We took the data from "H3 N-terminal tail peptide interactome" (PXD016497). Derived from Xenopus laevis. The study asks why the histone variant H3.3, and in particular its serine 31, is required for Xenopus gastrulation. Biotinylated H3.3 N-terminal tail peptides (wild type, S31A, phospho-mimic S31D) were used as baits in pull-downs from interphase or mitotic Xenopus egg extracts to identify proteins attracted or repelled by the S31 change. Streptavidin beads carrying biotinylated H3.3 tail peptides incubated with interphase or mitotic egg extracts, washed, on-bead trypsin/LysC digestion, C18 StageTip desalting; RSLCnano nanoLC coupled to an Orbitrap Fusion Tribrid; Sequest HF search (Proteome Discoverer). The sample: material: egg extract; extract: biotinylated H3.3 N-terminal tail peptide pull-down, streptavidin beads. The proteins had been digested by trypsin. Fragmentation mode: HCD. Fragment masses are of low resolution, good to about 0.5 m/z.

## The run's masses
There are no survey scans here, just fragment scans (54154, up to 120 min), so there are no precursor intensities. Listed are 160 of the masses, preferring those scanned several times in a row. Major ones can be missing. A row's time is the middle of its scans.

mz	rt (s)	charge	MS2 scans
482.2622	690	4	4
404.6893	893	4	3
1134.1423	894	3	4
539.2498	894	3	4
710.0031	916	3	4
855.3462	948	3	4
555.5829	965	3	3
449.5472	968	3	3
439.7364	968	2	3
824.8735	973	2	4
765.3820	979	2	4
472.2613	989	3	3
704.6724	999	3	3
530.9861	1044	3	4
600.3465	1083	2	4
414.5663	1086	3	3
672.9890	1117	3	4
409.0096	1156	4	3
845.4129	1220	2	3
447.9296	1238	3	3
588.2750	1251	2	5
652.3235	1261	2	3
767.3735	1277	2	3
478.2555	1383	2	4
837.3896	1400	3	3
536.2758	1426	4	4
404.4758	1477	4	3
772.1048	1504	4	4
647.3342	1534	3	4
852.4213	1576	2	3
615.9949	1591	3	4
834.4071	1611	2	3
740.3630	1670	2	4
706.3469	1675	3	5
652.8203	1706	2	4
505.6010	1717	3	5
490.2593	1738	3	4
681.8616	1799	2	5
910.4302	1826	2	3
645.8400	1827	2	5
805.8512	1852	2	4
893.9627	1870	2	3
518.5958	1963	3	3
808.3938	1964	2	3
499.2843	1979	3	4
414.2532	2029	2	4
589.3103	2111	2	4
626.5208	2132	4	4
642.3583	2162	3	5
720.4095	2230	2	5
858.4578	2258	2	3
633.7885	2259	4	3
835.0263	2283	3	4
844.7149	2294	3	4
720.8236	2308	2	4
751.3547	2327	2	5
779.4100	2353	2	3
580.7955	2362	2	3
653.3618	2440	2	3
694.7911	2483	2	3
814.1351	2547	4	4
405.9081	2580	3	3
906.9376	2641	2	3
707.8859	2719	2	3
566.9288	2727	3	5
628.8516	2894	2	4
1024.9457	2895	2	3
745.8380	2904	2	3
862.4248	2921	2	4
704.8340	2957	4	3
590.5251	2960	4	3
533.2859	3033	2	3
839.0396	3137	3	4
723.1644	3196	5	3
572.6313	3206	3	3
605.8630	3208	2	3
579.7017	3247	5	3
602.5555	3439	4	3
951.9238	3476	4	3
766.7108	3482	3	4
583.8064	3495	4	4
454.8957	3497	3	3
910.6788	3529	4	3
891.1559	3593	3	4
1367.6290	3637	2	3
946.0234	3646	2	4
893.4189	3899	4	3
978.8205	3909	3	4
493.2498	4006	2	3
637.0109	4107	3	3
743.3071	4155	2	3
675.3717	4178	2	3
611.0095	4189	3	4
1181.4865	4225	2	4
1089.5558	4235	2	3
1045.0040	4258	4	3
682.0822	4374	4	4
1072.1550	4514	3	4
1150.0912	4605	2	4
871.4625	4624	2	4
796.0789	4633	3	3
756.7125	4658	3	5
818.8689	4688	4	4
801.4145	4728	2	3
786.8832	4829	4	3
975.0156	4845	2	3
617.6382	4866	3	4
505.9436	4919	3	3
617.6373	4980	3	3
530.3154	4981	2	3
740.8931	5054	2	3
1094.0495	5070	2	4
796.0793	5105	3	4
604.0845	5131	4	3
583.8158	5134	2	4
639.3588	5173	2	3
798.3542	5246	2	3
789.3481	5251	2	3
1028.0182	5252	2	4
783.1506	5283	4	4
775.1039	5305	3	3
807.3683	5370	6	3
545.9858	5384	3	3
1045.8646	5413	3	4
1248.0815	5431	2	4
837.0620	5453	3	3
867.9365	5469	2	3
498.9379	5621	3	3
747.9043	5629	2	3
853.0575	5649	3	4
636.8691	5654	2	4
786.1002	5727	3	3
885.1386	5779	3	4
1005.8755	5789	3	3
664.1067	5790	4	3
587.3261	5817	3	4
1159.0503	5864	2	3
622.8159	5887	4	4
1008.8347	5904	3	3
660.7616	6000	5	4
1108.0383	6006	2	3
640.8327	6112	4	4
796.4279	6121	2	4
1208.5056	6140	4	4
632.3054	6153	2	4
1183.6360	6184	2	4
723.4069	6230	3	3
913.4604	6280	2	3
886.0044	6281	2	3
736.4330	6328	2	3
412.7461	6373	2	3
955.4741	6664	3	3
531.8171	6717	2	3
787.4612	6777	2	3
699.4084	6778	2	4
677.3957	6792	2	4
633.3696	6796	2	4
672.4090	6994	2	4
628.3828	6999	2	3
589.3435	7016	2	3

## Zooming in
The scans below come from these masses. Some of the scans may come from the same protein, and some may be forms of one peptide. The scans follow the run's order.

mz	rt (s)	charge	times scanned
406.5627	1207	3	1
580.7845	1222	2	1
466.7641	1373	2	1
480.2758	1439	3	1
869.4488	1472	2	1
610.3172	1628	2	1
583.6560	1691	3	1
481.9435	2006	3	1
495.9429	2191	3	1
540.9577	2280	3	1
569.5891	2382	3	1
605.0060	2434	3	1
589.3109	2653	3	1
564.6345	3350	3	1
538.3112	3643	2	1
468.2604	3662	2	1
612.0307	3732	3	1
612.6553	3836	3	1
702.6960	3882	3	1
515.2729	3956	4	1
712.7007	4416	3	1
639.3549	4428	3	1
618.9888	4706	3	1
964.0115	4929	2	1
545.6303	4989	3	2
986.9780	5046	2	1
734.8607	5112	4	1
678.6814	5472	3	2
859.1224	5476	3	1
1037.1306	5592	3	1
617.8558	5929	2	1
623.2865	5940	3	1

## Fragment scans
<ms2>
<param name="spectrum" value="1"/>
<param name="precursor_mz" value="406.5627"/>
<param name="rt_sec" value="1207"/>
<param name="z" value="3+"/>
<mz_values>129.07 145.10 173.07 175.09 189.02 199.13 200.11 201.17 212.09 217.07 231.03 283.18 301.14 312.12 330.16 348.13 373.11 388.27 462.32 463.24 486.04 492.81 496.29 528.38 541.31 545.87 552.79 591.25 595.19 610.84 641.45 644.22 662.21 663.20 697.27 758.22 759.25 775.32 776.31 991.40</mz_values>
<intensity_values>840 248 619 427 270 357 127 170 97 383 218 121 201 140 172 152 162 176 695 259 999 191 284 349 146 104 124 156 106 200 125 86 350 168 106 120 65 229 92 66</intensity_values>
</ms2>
Proposed sequence: LLSELAKDNSK
Confidence in the match: 99%
Source protein: Transaldolase (XELAEV_18022141mg, A0A974HNE9)
Marked peaks: 348.13 -> y3, 175.09 -> y3 2+, 591.25 -> y5, 662.21 -> y6, 775.32 -> y7, 388.27 -> y7 2+, 991.40 -> y9, 496.29 -> y9 2+, 552.79 -> y10 2+, 492.81 -> b9 2+, 129.07 -> y1-H2O, 217.07 -> y2-NH3, 330.16 -> y3-H2O, 199.13 -> a2, 663.20 -> y6 M+1, 776.31 -> y7 M+1

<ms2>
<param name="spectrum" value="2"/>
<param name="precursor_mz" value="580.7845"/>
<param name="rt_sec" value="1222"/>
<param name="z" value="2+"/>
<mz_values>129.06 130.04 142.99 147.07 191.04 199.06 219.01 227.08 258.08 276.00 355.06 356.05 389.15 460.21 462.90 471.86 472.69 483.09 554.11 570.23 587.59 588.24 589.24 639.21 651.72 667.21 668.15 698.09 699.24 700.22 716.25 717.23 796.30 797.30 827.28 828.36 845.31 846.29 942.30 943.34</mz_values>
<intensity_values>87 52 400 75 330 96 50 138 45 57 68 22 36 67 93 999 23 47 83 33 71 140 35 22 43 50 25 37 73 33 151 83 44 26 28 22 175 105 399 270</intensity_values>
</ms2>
Proposed sequence: SMPEQQALEK
Confidence in the match: 50%
Competing matches: SMPEQQAIEK (prob. 50%)
Source protein: Large ribosomal subunit protein eL30 (rpl30.L, Q6GNF2)
Marked peaks, taking the likeliest candidate: 147.07 -> y1, 276.00 -> y2, 389.15 -> y3, 460.21 -> y4, 588.24 -> y5, 716.25 -> y6, 845.31 -> y7, 942.30 -> y8, 471.86 -> y8 2+, 219.01 -> b2, 129.06 -> y1-H2O, 258.08 -> y2-H2O, 570.23 -> y5-H2O, 699.24 -> y6-NH3, 827.28 -> y7-H2O, 462.90 -> y8-H2O 2+, 191.04 -> a2, 589.24 -> y5 M+1, 700.22 -> y6-NH3 M+1, 717.23 -> y6 M+1, 846.29 -> y7 M+1, 943.34 -> y8 M+1

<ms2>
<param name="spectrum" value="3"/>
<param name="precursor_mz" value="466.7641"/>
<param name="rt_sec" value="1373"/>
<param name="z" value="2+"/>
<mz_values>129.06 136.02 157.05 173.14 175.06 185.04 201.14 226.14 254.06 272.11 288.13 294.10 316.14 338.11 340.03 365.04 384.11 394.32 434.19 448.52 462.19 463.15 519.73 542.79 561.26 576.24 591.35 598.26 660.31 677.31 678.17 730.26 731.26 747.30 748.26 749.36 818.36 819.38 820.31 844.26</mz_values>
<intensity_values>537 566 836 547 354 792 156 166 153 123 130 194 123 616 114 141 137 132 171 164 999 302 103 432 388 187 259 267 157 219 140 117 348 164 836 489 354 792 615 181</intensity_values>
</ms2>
Proposed sequence: IAATNPAFK
Confidence in the match: 99%
Source protein: Uncharacterized protein LOC108719050 isoform X1 (LOC108719050, A0A8J0VJH8)
Marked peaks: 294.10 -> y2, 365.04 -> y3, 462.19 -> y4, 576.24 -> y5, 677.31 -> y6, 748.26 -> y7, 819.38 -> y8, 185.04 -> b2, 129.06 -> y1-H2O, 660.31 -> y6-NH3, 730.26 -> y7-H2O, 157.05 -> a2, 463.15 -> y4 M+1, 749.36 -> y7 M+1

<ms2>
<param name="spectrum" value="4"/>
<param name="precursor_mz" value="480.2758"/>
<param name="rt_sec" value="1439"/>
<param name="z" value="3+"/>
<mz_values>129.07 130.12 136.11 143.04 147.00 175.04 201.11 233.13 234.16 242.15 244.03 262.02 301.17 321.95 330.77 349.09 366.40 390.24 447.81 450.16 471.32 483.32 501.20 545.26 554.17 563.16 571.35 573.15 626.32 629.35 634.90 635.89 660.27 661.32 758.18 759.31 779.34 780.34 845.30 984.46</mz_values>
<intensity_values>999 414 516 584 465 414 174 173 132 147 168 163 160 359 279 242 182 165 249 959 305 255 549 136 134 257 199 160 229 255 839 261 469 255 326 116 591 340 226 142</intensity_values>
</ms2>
Proposed sequence: AVQRPLNPLTSSR
Confidence in the match: 99%
Source protein: ERO1-like protein alpha (ero1a, Q6DD71)
Marked peaks: 175.04 -> y1, 262.02 -> y2, 349.09 -> y3, 450.16 -> y4, 563.16 -> y5, 660.27 -> y6, 330.77 -> y6 2+, 984.46 -> y9, 634.90 -> y11 2+, 779.34 -> b7, 390.24 -> b7 2+, 244.03 -> y2-H2O, 545.26 -> y5-H2O, 143.04 -> a2, 626.32 -> y11-NH3 2+ or y11-H2O 2+, 661.32 -> y6 M+1, 780.34 -> b7 M+1

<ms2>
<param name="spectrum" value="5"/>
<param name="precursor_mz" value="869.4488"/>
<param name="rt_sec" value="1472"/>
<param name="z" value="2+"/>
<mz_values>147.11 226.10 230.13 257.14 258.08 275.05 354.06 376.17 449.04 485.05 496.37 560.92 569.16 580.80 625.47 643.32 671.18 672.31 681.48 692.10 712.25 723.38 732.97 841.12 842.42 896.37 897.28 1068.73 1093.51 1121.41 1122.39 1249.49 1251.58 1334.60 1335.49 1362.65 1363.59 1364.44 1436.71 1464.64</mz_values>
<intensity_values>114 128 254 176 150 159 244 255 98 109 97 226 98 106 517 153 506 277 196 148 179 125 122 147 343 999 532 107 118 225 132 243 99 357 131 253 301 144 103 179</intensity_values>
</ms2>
Proposed sequence: LASRGGEPQPQQITQQ
Confidence in the match: 99%
Source protein: DNA helicase (XELAEV_18034423mg, A0A974CE63)
Marked peaks: 147.11 -> y1, 275.05 -> y2, 376.17 -> y3, 842.42 -> y7, 485.05 -> b5, 671.18 -> b7, 896.37 -> b9, 1121.41 -> b11, 1249.49 -> b12, 625.47 -> b12 2+, 1362.65 -> b13, 257.14 -> y2-H2O, 643.32 -> a7, 1093.51 -> a11, 672.31 -> b7 M+1, 897.28 -> b9 M+1, 1122.39 -> b11 M+1

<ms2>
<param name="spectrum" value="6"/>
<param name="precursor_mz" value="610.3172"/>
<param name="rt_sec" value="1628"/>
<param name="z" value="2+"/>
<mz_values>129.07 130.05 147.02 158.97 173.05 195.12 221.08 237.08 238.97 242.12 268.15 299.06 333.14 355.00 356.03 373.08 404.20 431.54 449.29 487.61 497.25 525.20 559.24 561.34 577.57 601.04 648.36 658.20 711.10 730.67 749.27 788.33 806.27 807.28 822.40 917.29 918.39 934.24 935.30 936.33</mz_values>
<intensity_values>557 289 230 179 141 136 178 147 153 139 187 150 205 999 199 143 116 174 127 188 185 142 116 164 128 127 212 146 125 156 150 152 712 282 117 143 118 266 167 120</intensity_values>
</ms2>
Proposed sequence: ATLQGTSLDTGR
Confidence in the match: 99%
Source protein: Diphthine--ammonia ligase (dph6.L, A0A8J1LEW0)
Marked peaks: 333.14 -> y3, 561.34 -> y5, 648.36 -> y6, 749.27 -> y7, 806.27 -> y8, 934.24 -> y9, 173.05 -> b2, 788.33 -> y8-H2O, 917.29 -> y9-NH3, 268.15 -> b3-H2O, 601.04 -> precursor-H2O 2+, 807.28 -> y8 M+1, 935.30 -> y9 M+1

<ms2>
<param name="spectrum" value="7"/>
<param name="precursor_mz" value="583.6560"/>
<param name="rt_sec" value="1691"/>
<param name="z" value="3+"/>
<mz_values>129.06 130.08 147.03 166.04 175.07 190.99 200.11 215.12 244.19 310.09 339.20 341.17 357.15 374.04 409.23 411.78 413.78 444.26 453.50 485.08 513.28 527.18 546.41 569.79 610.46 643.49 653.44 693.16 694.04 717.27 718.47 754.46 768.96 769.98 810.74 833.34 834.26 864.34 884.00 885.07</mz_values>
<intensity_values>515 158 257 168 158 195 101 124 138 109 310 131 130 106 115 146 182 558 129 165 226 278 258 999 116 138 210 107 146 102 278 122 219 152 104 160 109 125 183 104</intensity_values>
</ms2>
Proposed sequence: KLDRPPDTPAVDPTVK
Confidence in the match: 99%
Source protein: DNA helicase (XELAEV_18034423mg, A0A974CE63)
Marked peaks: 147.03 -> y1, 444.26 -> y4, 413.78 -> y8 2+, 754.46 -> y14 2+, 357.15 -> b3, 513.28 -> b4, 411.78 -> b7 2+, 341.17 -> b9 3+, 546.41 -> b10 2+, 653.44 -> b12 2+, 129.06 -> y1-H2O, 339.20 -> b3-H2O

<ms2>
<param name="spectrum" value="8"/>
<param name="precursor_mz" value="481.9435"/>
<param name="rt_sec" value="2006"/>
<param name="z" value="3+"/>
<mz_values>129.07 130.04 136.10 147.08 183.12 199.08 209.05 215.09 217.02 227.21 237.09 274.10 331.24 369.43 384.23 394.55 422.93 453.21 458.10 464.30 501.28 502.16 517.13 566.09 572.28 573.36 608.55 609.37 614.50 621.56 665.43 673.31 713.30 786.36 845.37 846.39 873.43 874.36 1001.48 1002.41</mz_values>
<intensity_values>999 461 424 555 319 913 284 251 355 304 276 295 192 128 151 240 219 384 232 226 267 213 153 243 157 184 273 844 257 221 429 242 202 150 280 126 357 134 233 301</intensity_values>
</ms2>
Proposed sequence: IISEGASILRQEK
Confidence in the match: 99%
Source protein: Serine/threonine-protein phosphatase (ppp3ca.S, Q801N4)
Marked peaks: 147.08 -> y1, 673.31 -> y5, 786.36 -> y6, 873.43 -> y7, 1001.48 -> y9, 501.28 -> y9 2+, 566.09 -> y10 2+, 609.37 -> y11 2+, 227.21 -> b2, 129.07 -> y1-H2O, 209.05 -> b2-H2O, 199.08 -> a2, 874.36 -> y7 M+1

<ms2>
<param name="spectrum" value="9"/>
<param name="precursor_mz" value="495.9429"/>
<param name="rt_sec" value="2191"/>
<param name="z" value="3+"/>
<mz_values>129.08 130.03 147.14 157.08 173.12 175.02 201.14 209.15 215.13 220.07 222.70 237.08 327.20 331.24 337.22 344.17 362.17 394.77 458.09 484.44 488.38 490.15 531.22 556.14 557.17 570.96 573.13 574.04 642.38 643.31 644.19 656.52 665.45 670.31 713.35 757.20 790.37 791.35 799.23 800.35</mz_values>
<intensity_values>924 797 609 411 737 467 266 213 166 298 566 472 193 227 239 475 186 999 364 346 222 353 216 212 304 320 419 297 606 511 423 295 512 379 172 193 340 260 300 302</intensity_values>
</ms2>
Proposed sequence: RIGMLALMPGDRR
Confidence in the match: 85%
Competing matches: KLDSEINLQNRR (prob. 10%)
Marked peaks, taking the likeliest candidate: 175.02 -> y1, 331.24 -> y2, 665.45 -> y12 2+, 327.20 -> b3, 642.38 -> b6, 157.08 -> y1-H2O, 129.08 -> a1, 458.09 -> b4 or y8 2+, 656.52 -> b12 2+ or y12-H2O 2+, 490.15 -> precursor-H2O 3+

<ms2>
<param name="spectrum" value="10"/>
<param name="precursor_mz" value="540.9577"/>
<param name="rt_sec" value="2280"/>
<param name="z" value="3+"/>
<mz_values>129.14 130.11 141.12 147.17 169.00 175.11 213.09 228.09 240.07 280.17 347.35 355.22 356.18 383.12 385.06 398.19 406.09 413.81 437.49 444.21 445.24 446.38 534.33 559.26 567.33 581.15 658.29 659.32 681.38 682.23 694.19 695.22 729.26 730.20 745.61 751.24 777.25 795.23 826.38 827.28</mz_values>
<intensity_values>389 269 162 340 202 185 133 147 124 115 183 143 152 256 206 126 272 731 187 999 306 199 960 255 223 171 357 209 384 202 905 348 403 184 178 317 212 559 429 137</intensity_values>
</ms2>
Relative to scan 7, this peptide measures about 128.09 Da lighter. Recurring here: scan 7's y1, y4 and y8 2+. Shifted by that mass: that scan's b4 to 385.06 (b3 here).
Proposed sequence: LDRPPDTPAVDPTVK
Confidence in the match: 99%
Source protein: DNA helicase (XELAEV_18034423mg, A0A974CE63)
Marked peaks: 147.17 -> y1, 444.21 -> y4, 559.26 -> y5, 280.17 -> y5 2+, 658.29 -> y6, 729.26 -> y7, 826.38 -> y8, 413.81 -> y8 2+, 385.06 -> b3, 694.19 -> b6, 795.23 -> b7, 398.19 -> b7 2+, 129.14 -> y1-H2O, 228.09 -> y2-H2O, 356.18 -> y7-H2O 2+, 777.25 -> b7-H2O, 347.35 -> y3 or b6 2+, 445.24 -> y4 M+1, 695.22 -> b6 M+1, 730.20 -> y7 M+1, 827.28 -> y8 M+1

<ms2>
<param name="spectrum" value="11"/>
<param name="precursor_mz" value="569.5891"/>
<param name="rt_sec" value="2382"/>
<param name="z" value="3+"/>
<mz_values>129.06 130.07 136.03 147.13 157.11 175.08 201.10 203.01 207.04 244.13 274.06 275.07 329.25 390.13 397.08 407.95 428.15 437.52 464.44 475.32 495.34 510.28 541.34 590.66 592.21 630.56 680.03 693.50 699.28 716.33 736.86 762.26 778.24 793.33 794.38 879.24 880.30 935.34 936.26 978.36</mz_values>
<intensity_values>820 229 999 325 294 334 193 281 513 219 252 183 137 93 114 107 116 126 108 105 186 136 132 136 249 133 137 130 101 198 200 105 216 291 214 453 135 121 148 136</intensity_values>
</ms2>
Proposed sequence: AYSDYEVTWSDDKK
Confidence in the match: 99%
Source protein: 14 kDa phosphohistidine phosphatase (LOC108714493, A0A1L8GNK8)
Marked peaks: 147.13 -> y1, 275.07 -> y2, 390.13 -> y3, 592.21 -> y5, 778.24 -> y6, 879.24 -> y7, 978.36 -> y8, 693.50 -> y11 2+, 736.86 -> y12 2+, 129.06 -> y1-H2O, 207.04 -> a2, 136.03 -> immonium Y, 880.30 -> y7 M+1

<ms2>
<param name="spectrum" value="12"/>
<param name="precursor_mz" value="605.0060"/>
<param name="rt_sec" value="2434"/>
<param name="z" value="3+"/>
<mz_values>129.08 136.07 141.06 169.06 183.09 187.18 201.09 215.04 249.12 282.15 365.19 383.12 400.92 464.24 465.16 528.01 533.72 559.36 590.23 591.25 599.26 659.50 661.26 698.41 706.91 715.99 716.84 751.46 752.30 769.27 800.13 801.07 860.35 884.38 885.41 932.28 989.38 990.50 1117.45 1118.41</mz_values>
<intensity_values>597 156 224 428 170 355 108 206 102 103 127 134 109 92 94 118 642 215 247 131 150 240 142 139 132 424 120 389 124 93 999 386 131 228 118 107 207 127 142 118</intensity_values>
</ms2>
Proposed sequence: LTPALTVKEAQASNLEK
Confidence in the match: 99%
Source protein: Transaldolase (XELAEV_18022141mg, A0A974HNE9)
Marked peaks: 590.23 -> y5, 661.26 -> y6, 860.35 -> y8, 989.38 -> y9, 1117.45 -> y10, 559.36 -> y10 2+, 659.50 -> y12 2+, 715.99 -> y13 2+, 751.46 -> y14 2+, 800.13 -> y15 2+, 533.72 -> y15 3+, 215.04 -> b2, 383.12 -> b4, 769.27 -> b15 2+, 129.08 -> y1-H2O, 706.91 -> y13-H2O 2+, 365.19 -> b4-H2O, 187.18 -> a2, 599.26 -> precursor-H2O 3+, 990.50 -> y9 M+1, 1118.41 -> y10 M+1

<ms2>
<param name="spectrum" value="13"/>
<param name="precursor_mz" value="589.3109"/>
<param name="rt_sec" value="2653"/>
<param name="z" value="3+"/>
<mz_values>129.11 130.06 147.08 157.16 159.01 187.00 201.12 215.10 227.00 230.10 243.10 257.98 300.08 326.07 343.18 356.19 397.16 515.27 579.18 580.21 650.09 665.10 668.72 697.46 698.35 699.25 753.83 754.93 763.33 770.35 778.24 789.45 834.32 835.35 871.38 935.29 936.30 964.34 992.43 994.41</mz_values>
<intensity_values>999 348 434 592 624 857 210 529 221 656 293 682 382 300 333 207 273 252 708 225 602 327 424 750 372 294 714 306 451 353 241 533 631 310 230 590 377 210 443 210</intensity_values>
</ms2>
Proposed sequence: no peptide assigned

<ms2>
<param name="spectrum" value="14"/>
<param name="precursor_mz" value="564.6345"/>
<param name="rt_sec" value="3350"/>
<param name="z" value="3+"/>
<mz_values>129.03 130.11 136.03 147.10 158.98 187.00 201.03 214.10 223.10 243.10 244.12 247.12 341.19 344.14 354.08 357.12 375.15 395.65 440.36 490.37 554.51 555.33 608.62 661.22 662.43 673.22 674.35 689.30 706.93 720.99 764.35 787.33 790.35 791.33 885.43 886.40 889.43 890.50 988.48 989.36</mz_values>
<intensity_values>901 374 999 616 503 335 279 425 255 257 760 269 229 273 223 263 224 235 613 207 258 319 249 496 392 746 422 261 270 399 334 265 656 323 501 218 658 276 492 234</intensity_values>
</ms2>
Proposed sequence: TGGEMDIVVTSVKEVK
Confidence in the match: 99%
Source protein: Protein PRRC1-A (prrc1-a, A6H8J1)
Marked peaks: 147.10 -> y1, 375.15 -> y3, 689.30 -> y6, 790.35 -> y7, 395.65 -> y7 2+, 889.43 -> y8, 988.48 -> y9, 608.62 -> y11 2+, 158.98 -> b2, 129.03 -> y1-H2O, 357.12 -> y3-H2O, 764.35 -> b15-H2O 2+, 787.33 -> y15-NH3 2+ or y15-H2O 2+, 791.33 -> y7 M+1, 890.50 -> y8 M+1, 989.36 -> y9 M+1

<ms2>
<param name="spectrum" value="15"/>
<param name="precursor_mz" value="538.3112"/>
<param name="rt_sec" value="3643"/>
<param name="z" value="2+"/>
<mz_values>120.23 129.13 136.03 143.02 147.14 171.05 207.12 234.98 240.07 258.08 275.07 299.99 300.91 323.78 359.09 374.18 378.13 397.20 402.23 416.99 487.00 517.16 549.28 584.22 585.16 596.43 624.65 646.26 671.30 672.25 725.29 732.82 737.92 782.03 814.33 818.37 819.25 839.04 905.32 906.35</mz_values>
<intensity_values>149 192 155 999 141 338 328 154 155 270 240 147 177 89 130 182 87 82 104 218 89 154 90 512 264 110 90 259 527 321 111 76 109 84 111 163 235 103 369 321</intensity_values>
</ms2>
Proposed sequence: GLSFSPLVQK
Confidence in the match: 99%
Source protein: G2 and S-phase expressed 1 L homeolog (gtse1.L, Q566H8)
Marked peaks: 147.14 -> y1, 275.07 -> y2, 374.18 -> y3, 584.22 -> y5, 671.30 -> y6, 818.37 -> y7, 905.32 -> y8, 171.05 -> b2, 258.08 -> b3, 240.07 -> b3-H2O, 143.02 -> a2, 585.16 -> y5 M+1

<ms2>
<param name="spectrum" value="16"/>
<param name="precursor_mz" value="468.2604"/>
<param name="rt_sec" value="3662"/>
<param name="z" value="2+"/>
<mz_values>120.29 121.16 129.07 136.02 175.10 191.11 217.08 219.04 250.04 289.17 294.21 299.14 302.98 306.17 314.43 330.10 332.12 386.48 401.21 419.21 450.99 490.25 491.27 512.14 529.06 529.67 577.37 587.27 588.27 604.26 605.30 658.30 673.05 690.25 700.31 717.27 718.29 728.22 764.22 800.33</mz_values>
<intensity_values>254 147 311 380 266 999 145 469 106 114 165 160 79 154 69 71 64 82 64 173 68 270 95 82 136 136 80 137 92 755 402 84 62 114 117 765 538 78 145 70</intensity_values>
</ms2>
Proposed sequence: AFLNAIMR
Confidence in the match: 95%
Source protein: DNA helicase (XELAEV_18034423mg, A0A974CE63)
Marked peaks: 175.10 -> y1, 306.17 -> y2, 419.21 -> y3, 490.25 -> y4, 604.26 -> y5, 302.98 -> y5 2+, 717.27 -> y6, 219.04 -> b2, 332.12 -> b3, 289.17 -> y2-NH3, 401.21 -> y3-H2O, 587.27 -> y5-NH3, 700.31 -> y6-NH3, 191.11 -> a2, 491.27 -> y4 M+1

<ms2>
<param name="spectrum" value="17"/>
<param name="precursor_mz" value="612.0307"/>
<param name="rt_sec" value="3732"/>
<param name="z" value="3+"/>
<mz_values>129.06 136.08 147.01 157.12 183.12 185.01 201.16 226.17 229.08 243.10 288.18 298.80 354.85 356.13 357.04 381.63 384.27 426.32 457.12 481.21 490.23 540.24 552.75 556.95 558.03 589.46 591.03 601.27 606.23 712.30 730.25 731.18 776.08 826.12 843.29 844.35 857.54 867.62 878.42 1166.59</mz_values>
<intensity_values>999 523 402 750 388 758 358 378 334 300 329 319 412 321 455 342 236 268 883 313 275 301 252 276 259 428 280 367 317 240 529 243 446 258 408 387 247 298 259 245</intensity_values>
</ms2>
Proposed sequence: ALQLNKPIILEGSPGVGK
Confidence in the match: 99%
Source protein: Midasin (XELAEV_18027277mg, A0A974HJW6)
Marked peaks: 147.01 -> y1, 457.12 -> y5, 229.08 -> y5 2+, 601.27 -> y7, 730.25 -> y8, 843.29 -> y9, 1166.59 -> y12, 185.01 -> b2, 540.24 -> b5, 878.42 -> b8, 552.75 -> b10 2+, 129.06 -> y1-H2O, 712.30 -> y8-H2O, 157.12 -> a2 or b3 2+, 426.32 -> b4 or y13-H2O 3+, 606.23 -> precursor-H2O 3+, 731.18 -> y8 M+1

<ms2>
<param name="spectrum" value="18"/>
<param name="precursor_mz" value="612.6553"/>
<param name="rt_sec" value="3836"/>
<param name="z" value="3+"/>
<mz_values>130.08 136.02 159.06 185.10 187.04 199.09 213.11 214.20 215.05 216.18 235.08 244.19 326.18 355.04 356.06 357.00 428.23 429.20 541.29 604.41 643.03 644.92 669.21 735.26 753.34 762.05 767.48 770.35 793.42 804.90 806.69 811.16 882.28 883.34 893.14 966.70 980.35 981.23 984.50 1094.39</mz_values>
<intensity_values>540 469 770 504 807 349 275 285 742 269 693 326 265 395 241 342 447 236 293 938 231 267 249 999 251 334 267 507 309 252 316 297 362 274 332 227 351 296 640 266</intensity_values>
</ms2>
Proposed sequence: VDVDALENSTGATFIRK
Confidence in the match: 99%
Source protein: Signal recognition particle subunit SRP72 (srp72.S, Q6GNA6)
Marked peaks: 735.26 -> y6, 893.14 -> y8, 980.35 -> y9, 1094.39 -> y10, 669.21 -> y12 2+, 762.05 -> y14 2+, 811.16 -> y15 2+, 541.29 -> y15 3+, 215.05 -> b2, 767.48 -> b15 2+, 187.04 -> a2, 753.34 -> y14-NH3 2+ or y14-H2O 2+

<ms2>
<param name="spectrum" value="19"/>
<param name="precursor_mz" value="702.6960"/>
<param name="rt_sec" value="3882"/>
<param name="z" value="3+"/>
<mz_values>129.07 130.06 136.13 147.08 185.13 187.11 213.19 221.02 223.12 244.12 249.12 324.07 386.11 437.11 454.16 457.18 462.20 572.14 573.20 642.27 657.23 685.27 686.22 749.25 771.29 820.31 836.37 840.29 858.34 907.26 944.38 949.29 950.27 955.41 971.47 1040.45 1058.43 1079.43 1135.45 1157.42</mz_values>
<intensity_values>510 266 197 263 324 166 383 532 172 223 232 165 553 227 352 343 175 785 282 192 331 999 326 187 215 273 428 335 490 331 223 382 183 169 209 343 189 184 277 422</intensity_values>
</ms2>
Proposed sequence: RLSAVDESLSVETQEAMLK
Confidence in the match: 99%
Source protein: ERO1-like protein alpha (ero1a, Q6DD71)
Marked peaks: 147.08 -> y1, 462.20 -> y4, 820.31 -> y7, 949.29 -> y8, 1135.45 -> y10, 642.27 -> b6, 771.29 -> b7, 386.11 -> b7 2+, 971.47 -> b9, 1058.43 -> b10, 1157.42 -> b11, 1040.45 -> b10-H2O, 685.27 -> b13-H2O 2+, 749.25 -> b14-H2O 2+, 129.07 -> a1 or y1-H2O, 840.29 -> y15 2+ or b8-H2O, 858.34 -> b8 or b16 2+, 950.27 -> y8 M+1

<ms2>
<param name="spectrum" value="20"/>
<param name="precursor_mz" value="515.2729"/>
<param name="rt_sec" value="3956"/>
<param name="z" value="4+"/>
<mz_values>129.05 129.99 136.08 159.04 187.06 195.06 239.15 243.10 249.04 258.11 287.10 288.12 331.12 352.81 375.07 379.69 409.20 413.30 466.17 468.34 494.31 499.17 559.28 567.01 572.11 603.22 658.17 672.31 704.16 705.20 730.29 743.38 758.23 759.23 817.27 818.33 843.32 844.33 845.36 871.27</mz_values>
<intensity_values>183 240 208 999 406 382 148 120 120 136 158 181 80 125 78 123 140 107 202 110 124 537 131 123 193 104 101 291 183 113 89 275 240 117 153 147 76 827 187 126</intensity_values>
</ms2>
Proposed sequence: RHDYWLLSGIITHGYAR
Confidence in the match: 99%
Source protein: DNA helicase (XELAEV_18034423mg, A0A974CE63)
Marked peaks: 466.17 -> y4, 603.22 -> y5, 704.16 -> y6, 817.27 -> y7, 494.31 -> y9 2+, 572.11 -> b4, 758.23 -> b5, 379.69 -> b5 2+, 871.27 -> b6, 129.05 -> a1, 843.32 -> a6, 352.81 -> y6 2+ or y10-H2O 3+, 136.08 -> immonium Y, 159.04 -> immonium W, 759.23 -> b5 M+1

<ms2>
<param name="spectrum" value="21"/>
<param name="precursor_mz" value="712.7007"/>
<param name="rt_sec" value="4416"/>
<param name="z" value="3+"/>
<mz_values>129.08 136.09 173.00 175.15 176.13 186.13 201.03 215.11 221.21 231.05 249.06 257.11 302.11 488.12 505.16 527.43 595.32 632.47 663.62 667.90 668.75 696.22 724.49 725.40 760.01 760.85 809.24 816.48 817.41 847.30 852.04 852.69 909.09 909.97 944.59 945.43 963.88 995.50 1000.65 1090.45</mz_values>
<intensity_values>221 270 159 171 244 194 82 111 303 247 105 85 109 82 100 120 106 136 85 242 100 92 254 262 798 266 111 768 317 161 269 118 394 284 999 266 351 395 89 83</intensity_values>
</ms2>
Proposed sequence: FTANALALAMERDGSSGGVIR
Confidence in the match: 99%
Source protein: Proteasome subunit beta (psmb6.L, Q3KPV9)
Marked peaks: 175.15 -> y1, 632.47 -> y12 2+, 667.90 -> y13 2+, 724.49 -> y14 2+, 760.01 -> y15 2+, 816.48 -> y16 2+, 852.04 -> y17 2+, 909.09 -> y18 2+, 944.59 -> y19 2+, 995.50 -> y20 2+, 249.06 -> b2, 505.16 -> b5, 231.05 -> b2-H2O, 302.11 -> b3-H2O, 488.12 -> b5-NH3, 221.21 -> a2, 847.30 -> y9 or b17 2+

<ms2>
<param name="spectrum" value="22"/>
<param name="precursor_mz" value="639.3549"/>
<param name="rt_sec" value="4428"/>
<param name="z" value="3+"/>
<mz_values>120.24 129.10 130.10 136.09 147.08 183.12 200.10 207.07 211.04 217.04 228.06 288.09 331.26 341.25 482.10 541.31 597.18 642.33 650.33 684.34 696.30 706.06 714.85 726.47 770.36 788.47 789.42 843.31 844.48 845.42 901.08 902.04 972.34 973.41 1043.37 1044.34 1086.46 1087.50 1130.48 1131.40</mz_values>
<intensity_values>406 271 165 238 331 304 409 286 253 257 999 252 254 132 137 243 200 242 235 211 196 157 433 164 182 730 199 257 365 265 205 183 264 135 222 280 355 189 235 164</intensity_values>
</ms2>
Proposed sequence: LNIFENVDNSKTPIALK
Confidence in the match: 99%
Source protein: G2 and S-phase expressed 1 L homeolog (gtse1.L, Q566H8)
Marked peaks: 147.08 -> y1, 331.26 -> y3, 541.31 -> y5, 642.33 -> y6, 770.36 -> y7, 1086.46 -> y10, 650.33 -> y12 2+, 714.85 -> y13 2+, 788.47 -> y14 2+, 228.06 -> b2, 341.25 -> b3, 129.10 -> y1-H2O, 706.06 -> y13-H2O 2+, 211.04 -> b2-NH3, 200.10 -> a2, 120.24 -> immonium F, 1087.50 -> y10 M+1

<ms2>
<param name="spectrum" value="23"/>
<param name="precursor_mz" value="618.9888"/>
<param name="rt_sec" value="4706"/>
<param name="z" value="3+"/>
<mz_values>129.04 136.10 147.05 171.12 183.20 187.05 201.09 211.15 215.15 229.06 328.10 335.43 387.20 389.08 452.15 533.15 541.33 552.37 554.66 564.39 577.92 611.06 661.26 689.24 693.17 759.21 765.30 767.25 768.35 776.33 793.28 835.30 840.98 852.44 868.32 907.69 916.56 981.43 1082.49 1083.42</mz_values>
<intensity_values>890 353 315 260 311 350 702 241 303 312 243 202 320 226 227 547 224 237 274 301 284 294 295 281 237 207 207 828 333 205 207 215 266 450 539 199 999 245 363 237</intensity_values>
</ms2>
Proposed sequence: GVIDGSMLTITPHPNFR
Confidence in the match: 98%
Source protein: Midasin (XELAEV_18027277mg, A0A974HJW6)
Marked peaks: 533.15 -> y4, 767.25 -> y6, 868.32 -> y7, 981.43 -> y8, 328.10 -> y8 3+, 1082.49 -> y9, 793.28 -> y14 2+, 387.20 -> b8 2+, 129.04 -> a2, 840.98 -> b16 2+ or y15-H2O 2+, 768.35 -> y6 M+1, 1083.42 -> y9 M+1

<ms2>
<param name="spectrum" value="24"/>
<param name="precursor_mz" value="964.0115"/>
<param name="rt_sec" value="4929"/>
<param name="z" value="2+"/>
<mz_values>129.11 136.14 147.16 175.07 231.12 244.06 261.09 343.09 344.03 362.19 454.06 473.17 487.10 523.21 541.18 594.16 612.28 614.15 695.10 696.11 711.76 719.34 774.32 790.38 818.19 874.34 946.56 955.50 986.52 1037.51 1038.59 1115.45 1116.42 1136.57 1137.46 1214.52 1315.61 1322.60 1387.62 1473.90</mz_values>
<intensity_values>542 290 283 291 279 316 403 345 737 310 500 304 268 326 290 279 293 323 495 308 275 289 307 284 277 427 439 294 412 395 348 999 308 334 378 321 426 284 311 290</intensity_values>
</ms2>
Proposed sequence: (-17.03)-QTLQSATVEAIEADKAIR
Confidence in the match: 90%
Source protein: a variant or close relative of Serine/threonine-protein phosphatase (ppp3ca.S, Q801N4)
Marked peaks: 175.07 -> y1, 487.10 -> y4, 986.52 -> y9, 1115.45 -> y10, 1214.52 -> y11, 1315.61 -> y12, 454.06 -> b4, 541.18 -> b5, 612.28 -> b6, 523.21 -> b5-H2O, 594.16 -> b6-H2O, 1116.42 -> y10 M+1

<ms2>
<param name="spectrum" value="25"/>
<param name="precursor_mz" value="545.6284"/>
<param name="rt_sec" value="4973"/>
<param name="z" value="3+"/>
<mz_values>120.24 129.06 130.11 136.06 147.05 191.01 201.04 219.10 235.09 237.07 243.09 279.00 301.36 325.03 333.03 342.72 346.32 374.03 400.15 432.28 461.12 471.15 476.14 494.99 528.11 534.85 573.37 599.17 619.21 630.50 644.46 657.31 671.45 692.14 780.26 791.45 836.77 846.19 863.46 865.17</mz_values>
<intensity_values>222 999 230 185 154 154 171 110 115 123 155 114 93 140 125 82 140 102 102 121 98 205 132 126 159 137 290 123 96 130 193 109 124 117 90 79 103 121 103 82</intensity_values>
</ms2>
Proposed sequence: unassigned

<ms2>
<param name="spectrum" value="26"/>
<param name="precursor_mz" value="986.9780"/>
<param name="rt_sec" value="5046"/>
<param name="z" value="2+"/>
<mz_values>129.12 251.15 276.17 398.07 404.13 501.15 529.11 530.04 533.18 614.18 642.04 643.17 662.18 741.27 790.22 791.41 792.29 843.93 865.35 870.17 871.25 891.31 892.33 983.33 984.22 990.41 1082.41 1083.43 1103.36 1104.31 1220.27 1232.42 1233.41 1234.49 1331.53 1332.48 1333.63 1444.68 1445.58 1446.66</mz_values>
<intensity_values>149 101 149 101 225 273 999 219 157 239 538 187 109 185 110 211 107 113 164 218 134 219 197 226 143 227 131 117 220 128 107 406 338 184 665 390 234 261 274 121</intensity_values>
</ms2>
Proposed sequence: DEFHIVEIVTQEEGAEK
Confidence in the match: 99%
Source protein: Nucleoplasmin (npm2.L, Q6GQG6)
Marked peaks: 276.17 -> y2, 404.13 -> y4, 533.18 -> y5, 662.18 -> y6, 790.22 -> y7, 891.31 -> y8, 990.41 -> y9, 1103.36 -> y10, 1232.42 -> y11, 1331.53 -> y12, 1444.68 -> y13, 791.41 -> y14 2+, 865.35 -> y15 2+, 529.11 -> b4, 642.04 -> b5, 741.27 -> b6, 870.17 -> b7, 983.33 -> b8, 1082.41 -> b9, 501.15 -> a4, 614.18 -> a5, 530.04 -> b4 M+1, 643.17 -> b5 M+1, 871.25 -> b7 M+1, 984.22 -> b8 M+1, 1104.31 -> y10 M+1, 1233.41 -> y11 M+1, 1332.48 -> y12 M+1, 1445.58 -> y13 M+1

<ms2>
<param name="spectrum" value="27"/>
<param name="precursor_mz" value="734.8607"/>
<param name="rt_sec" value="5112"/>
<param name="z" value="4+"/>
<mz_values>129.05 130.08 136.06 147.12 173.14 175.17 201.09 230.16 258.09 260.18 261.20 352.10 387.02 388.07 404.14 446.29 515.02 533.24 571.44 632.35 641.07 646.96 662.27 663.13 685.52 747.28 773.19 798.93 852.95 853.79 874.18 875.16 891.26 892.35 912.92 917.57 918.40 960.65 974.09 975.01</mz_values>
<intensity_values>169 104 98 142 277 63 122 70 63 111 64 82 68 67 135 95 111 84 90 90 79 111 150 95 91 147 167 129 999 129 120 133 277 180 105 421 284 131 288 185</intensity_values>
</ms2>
Proposed sequence: TVC(+47.98)LGDKAKDEFHIVEIVTQEEGAEK
Confidence in the match: 40%
Competing matches: another sequence or form (prob. 60%)
Source protein: Nucleoplasmin (npm2.L, Q6GQG6), if the peptide is right
Marked peaks: 147.12 -> y1, 404.14 -> y4, 533.24 -> y5, 662.27 -> y6, 891.26 -> y8, 446.29 -> y8 2+, 912.92 -> y24 3+, 201.09 -> b2, 352.10 -> b3, 852.95 -> b15 2+, 917.57 -> b16 2+, 974.09 -> b17 2+, 129.05 -> y1-H2O, 258.09 -> y2-H2O, 173.14 -> a2, 747.28 -> b7-H2O or b13 2+, 892.35 -> y8 M+1

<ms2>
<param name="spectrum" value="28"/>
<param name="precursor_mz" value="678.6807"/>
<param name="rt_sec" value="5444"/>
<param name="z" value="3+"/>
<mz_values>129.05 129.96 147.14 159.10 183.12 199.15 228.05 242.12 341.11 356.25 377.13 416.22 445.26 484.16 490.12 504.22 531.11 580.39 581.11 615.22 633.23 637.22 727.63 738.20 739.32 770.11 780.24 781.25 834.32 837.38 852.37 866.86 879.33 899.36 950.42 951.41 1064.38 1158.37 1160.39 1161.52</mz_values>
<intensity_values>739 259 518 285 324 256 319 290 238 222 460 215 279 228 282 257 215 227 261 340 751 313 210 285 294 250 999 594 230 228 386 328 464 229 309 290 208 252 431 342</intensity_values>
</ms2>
Proposed sequence: not identified

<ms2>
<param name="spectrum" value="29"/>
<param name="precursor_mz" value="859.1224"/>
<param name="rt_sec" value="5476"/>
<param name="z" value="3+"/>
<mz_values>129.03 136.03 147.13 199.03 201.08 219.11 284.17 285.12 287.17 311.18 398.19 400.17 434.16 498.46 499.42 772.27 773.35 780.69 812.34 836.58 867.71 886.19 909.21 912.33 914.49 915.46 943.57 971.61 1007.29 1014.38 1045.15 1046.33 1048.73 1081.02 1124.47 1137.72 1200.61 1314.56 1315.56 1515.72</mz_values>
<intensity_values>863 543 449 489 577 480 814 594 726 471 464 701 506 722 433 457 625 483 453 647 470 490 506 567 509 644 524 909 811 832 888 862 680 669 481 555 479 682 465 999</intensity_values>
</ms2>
Proposed sequence: LSQAYAISAGVSLDGQQLFQTIHK
Confidence in the match: 99%
Source protein: Protein LSM12 (lsm12, Q6GP89)
Marked peaks: 147.13 -> y1, 284.17 -> y2, 773.35 -> y6, 1014.38 -> y8, 1314.56 -> y11, 915.46 -> y17 2+, 971.61 -> y18 2+, 1007.29 -> y19 2+, 1124.47 -> y21 2+, 201.08 -> b2, 400.17 -> b4, 129.03 -> y1-H2O, 1081.02 -> b21-H2O 2+, 1137.72 -> b22-H2O 2+, 136.03 -> immonium Y, 1315.56 -> y11 M+1

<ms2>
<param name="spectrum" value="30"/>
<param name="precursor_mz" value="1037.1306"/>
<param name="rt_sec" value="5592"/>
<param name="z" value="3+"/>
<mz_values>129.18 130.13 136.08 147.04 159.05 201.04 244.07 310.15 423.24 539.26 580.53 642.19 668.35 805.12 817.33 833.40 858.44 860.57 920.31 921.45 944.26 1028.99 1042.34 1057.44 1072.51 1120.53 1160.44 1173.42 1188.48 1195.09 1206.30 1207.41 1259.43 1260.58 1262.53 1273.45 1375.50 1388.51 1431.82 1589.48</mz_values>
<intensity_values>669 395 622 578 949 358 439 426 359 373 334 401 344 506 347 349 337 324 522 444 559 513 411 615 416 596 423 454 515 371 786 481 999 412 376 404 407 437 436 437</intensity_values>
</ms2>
Proposed sequence: WRDLAYDQASWEAEESDIQDYDIYK
Confidence in the match: 90%
Source protein: DNA helicase (XELAEV_18034423mg, A0A974CE63)
Marked peaks: 147.04 -> y1, 310.15 -> y2, 423.24 -> y3, 944.26 -> y7, 1057.44 -> y8, 1259.43 -> y10, 1388.51 -> y11, 642.19 -> b5, 920.31 -> b7, 1188.48 -> b10-H2O, 136.08 -> immonium Y, 159.05 -> immonium W, 1260.58 -> y10 M+1

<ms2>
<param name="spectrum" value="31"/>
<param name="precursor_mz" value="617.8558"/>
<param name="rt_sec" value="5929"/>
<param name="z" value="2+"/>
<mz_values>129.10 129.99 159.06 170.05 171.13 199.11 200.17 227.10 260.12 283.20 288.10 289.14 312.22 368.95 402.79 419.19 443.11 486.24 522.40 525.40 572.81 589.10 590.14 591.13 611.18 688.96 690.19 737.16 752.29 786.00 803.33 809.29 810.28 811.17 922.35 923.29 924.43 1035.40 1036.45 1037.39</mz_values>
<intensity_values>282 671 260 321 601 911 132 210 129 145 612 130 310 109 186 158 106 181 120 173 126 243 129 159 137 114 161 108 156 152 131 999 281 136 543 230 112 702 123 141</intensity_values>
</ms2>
Proposed sequence: VVILGYWDIR selected as M+1
Confidence in the match: 90%
Source protein: Glutathione S-transferase (gstm1.S, Q7SZ23)
Marked peaks: 288.10 -> y2, 589.10 -> y4, 752.29 -> y5, 809.29 -> y6, 922.35 -> y7, 1035.40 -> y8, 199.11 -> b2, 312.22 -> b3, 171.13 -> a2, 159.06 -> immonium W, 810.28 -> y6 M+1, 923.29 -> y7 M+1, 1036.45 -> y8 M+1

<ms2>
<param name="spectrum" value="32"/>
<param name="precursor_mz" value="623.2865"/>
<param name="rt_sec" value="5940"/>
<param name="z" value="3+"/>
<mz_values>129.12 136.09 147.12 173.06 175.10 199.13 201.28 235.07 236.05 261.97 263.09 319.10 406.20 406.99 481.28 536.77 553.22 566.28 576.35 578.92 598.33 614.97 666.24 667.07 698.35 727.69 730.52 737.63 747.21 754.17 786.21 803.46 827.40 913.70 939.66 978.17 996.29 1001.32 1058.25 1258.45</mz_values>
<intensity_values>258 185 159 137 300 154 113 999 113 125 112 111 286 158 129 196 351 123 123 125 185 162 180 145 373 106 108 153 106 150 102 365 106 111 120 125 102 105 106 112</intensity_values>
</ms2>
Proposed sequence: DFPLHFDENSLFSGDK
Confidence in the match: 99%
Source protein: ERO1-like protein alpha (ero1a, Q6DD71)
Marked peaks: 147.12 -> y1, 261.97 -> y2, 319.10 -> y3, 406.20 -> y4, 553.22 -> y5, 666.24 -> y6, 996.29 -> y9, 1258.45 -> y11, 698.35 -> y12 2+, 803.46 -> y14 2+, 1001.32 -> b8, 129.12 -> y1-H2O, 235.07 -> a2

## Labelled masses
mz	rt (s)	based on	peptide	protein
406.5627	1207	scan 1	LLSELAKDNSK	Transaldolase (A0A974HNE9)
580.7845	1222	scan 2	SMPEQQALEK (I or L uncertain)	rpl30.L
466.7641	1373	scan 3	IAATNPAFK	Uncharacterized protein LOC108719050 isoform X1 (A0A8J0VJH8)
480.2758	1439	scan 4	AVQRPLNPLTSSR	ero1a
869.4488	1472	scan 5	LASRGGEPQPQQITQQ	DNA helicase (A0A974CE63)
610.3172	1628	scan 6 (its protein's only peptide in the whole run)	ATLQGTSLDTGR	dph6.L (rests on one peptide)
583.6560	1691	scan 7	KLDRPPDTPAVDPTVK	DNA helicase (A0A974CE63)
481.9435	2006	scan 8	IISEGASILRQEK	ppp3ca.S
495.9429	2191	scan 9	RIGMLALMPGDRR	-
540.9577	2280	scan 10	LDRPPDTPAVDPTVK	DNA helicase (A0A974CE63)
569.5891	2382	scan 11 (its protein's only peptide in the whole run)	AYSDYEVTWSDDKK	14 kDa phosphohistidine phosphatase (A0A1L8GNK8) (rests on one peptide)
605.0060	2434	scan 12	LTPALTVKEAQASNLEK	Transaldolase (A0A974HNE9)
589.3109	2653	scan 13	unassigned	-
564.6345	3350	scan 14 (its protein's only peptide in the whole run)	TGGEMDIVVTSVKEVK	prrc1-a (rests on one peptide)
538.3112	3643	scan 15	GLSFSPLVQK	gtse1.L
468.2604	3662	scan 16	AFLNAIMR	DNA helicase (A0A974CE63)
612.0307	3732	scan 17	ALQLNKPIILEGSPGVGK	Midasin (A0A974HJW6)
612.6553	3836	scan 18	VDVDALENSTGATFIRK	srp72.S
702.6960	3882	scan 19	RLSAVDESLSVETQEAMLK	ero1a
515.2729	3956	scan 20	RHDYWLLSGIITHGYAR	DNA helicase (A0A974CE63)
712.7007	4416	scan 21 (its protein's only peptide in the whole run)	FTANALALAMERDGSSGGVIR	psmb6.L (rests on one peptide)
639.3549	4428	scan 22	LNIFENVDNSKTPIALK	gtse1.L
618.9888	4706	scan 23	GVIDGSMLTITPHPNFR	Midasin (A0A974HJW6)
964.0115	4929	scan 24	(-17.03)-QTLQSATVEAIEADKAIR	a variant or close relative of ppp3ca.S
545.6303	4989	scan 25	unassigned	-
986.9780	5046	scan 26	DEFHIVEIVTQEEGAEK	npm2.L
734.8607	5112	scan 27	TVC(+47.98)LGDKAKDEFHIVEIVTQEEGAEK (only a guess)	npm2.L, if the peptide is right
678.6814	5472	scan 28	unassigned	-
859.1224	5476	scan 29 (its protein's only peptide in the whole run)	LSQAYAISAGVSLDGQQLFQTIHK	lsm12 (rests on one peptide)
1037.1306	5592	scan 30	WRDLAYDQASWEAEESDIQDYDIYK	DNA helicase (A0A974CE63)
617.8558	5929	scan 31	VVILGYWDIR selected as M+1	gstm1.S
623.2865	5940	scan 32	DFPLHFDENSLFSGDK	ero1a

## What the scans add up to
- Scans 1 and 12: 2 peptides of Transaldolase (XELAEV_18022141mg, A0A974HNE9). These scans cover residues 260-287 of its 375 residues.
- Scans 4, 19 and 32: 3 peptides of ERO1-like protein alpha (ero1a, Q6DD71). These scans cover residues 134-152, 211-223 and 351-366 of its 465 residues.
- Scans 5, 7, 10, 16, 20 and 30: 6 peptides of DNA helicase (XELAEV_18034423mg, A0A974CE63). These scans cover residues 635-659, 687-702, 1414-1421, 1714-1730 and 1878-1893 of its 1893 residues.
- Scans 8 and 24: 2 peptides of Serine/threonine-protein phosphatase (ppp3ca.S, Q801N4) or of its close relatives.
- Scans 15 and 22: 2 peptides of G2 and S-phase expressed 1 L homeolog (gtse1.L, Q566H8). These scans cover residues 128-144 and 196-205 of its 724 residues.
- Scans 17 and 23: 2 peptides of Midasin (XELAEV_18027277mg, A0A974HJW6). These scans cover residues 1788-1805 and 2320-2336 of its 5606 residues.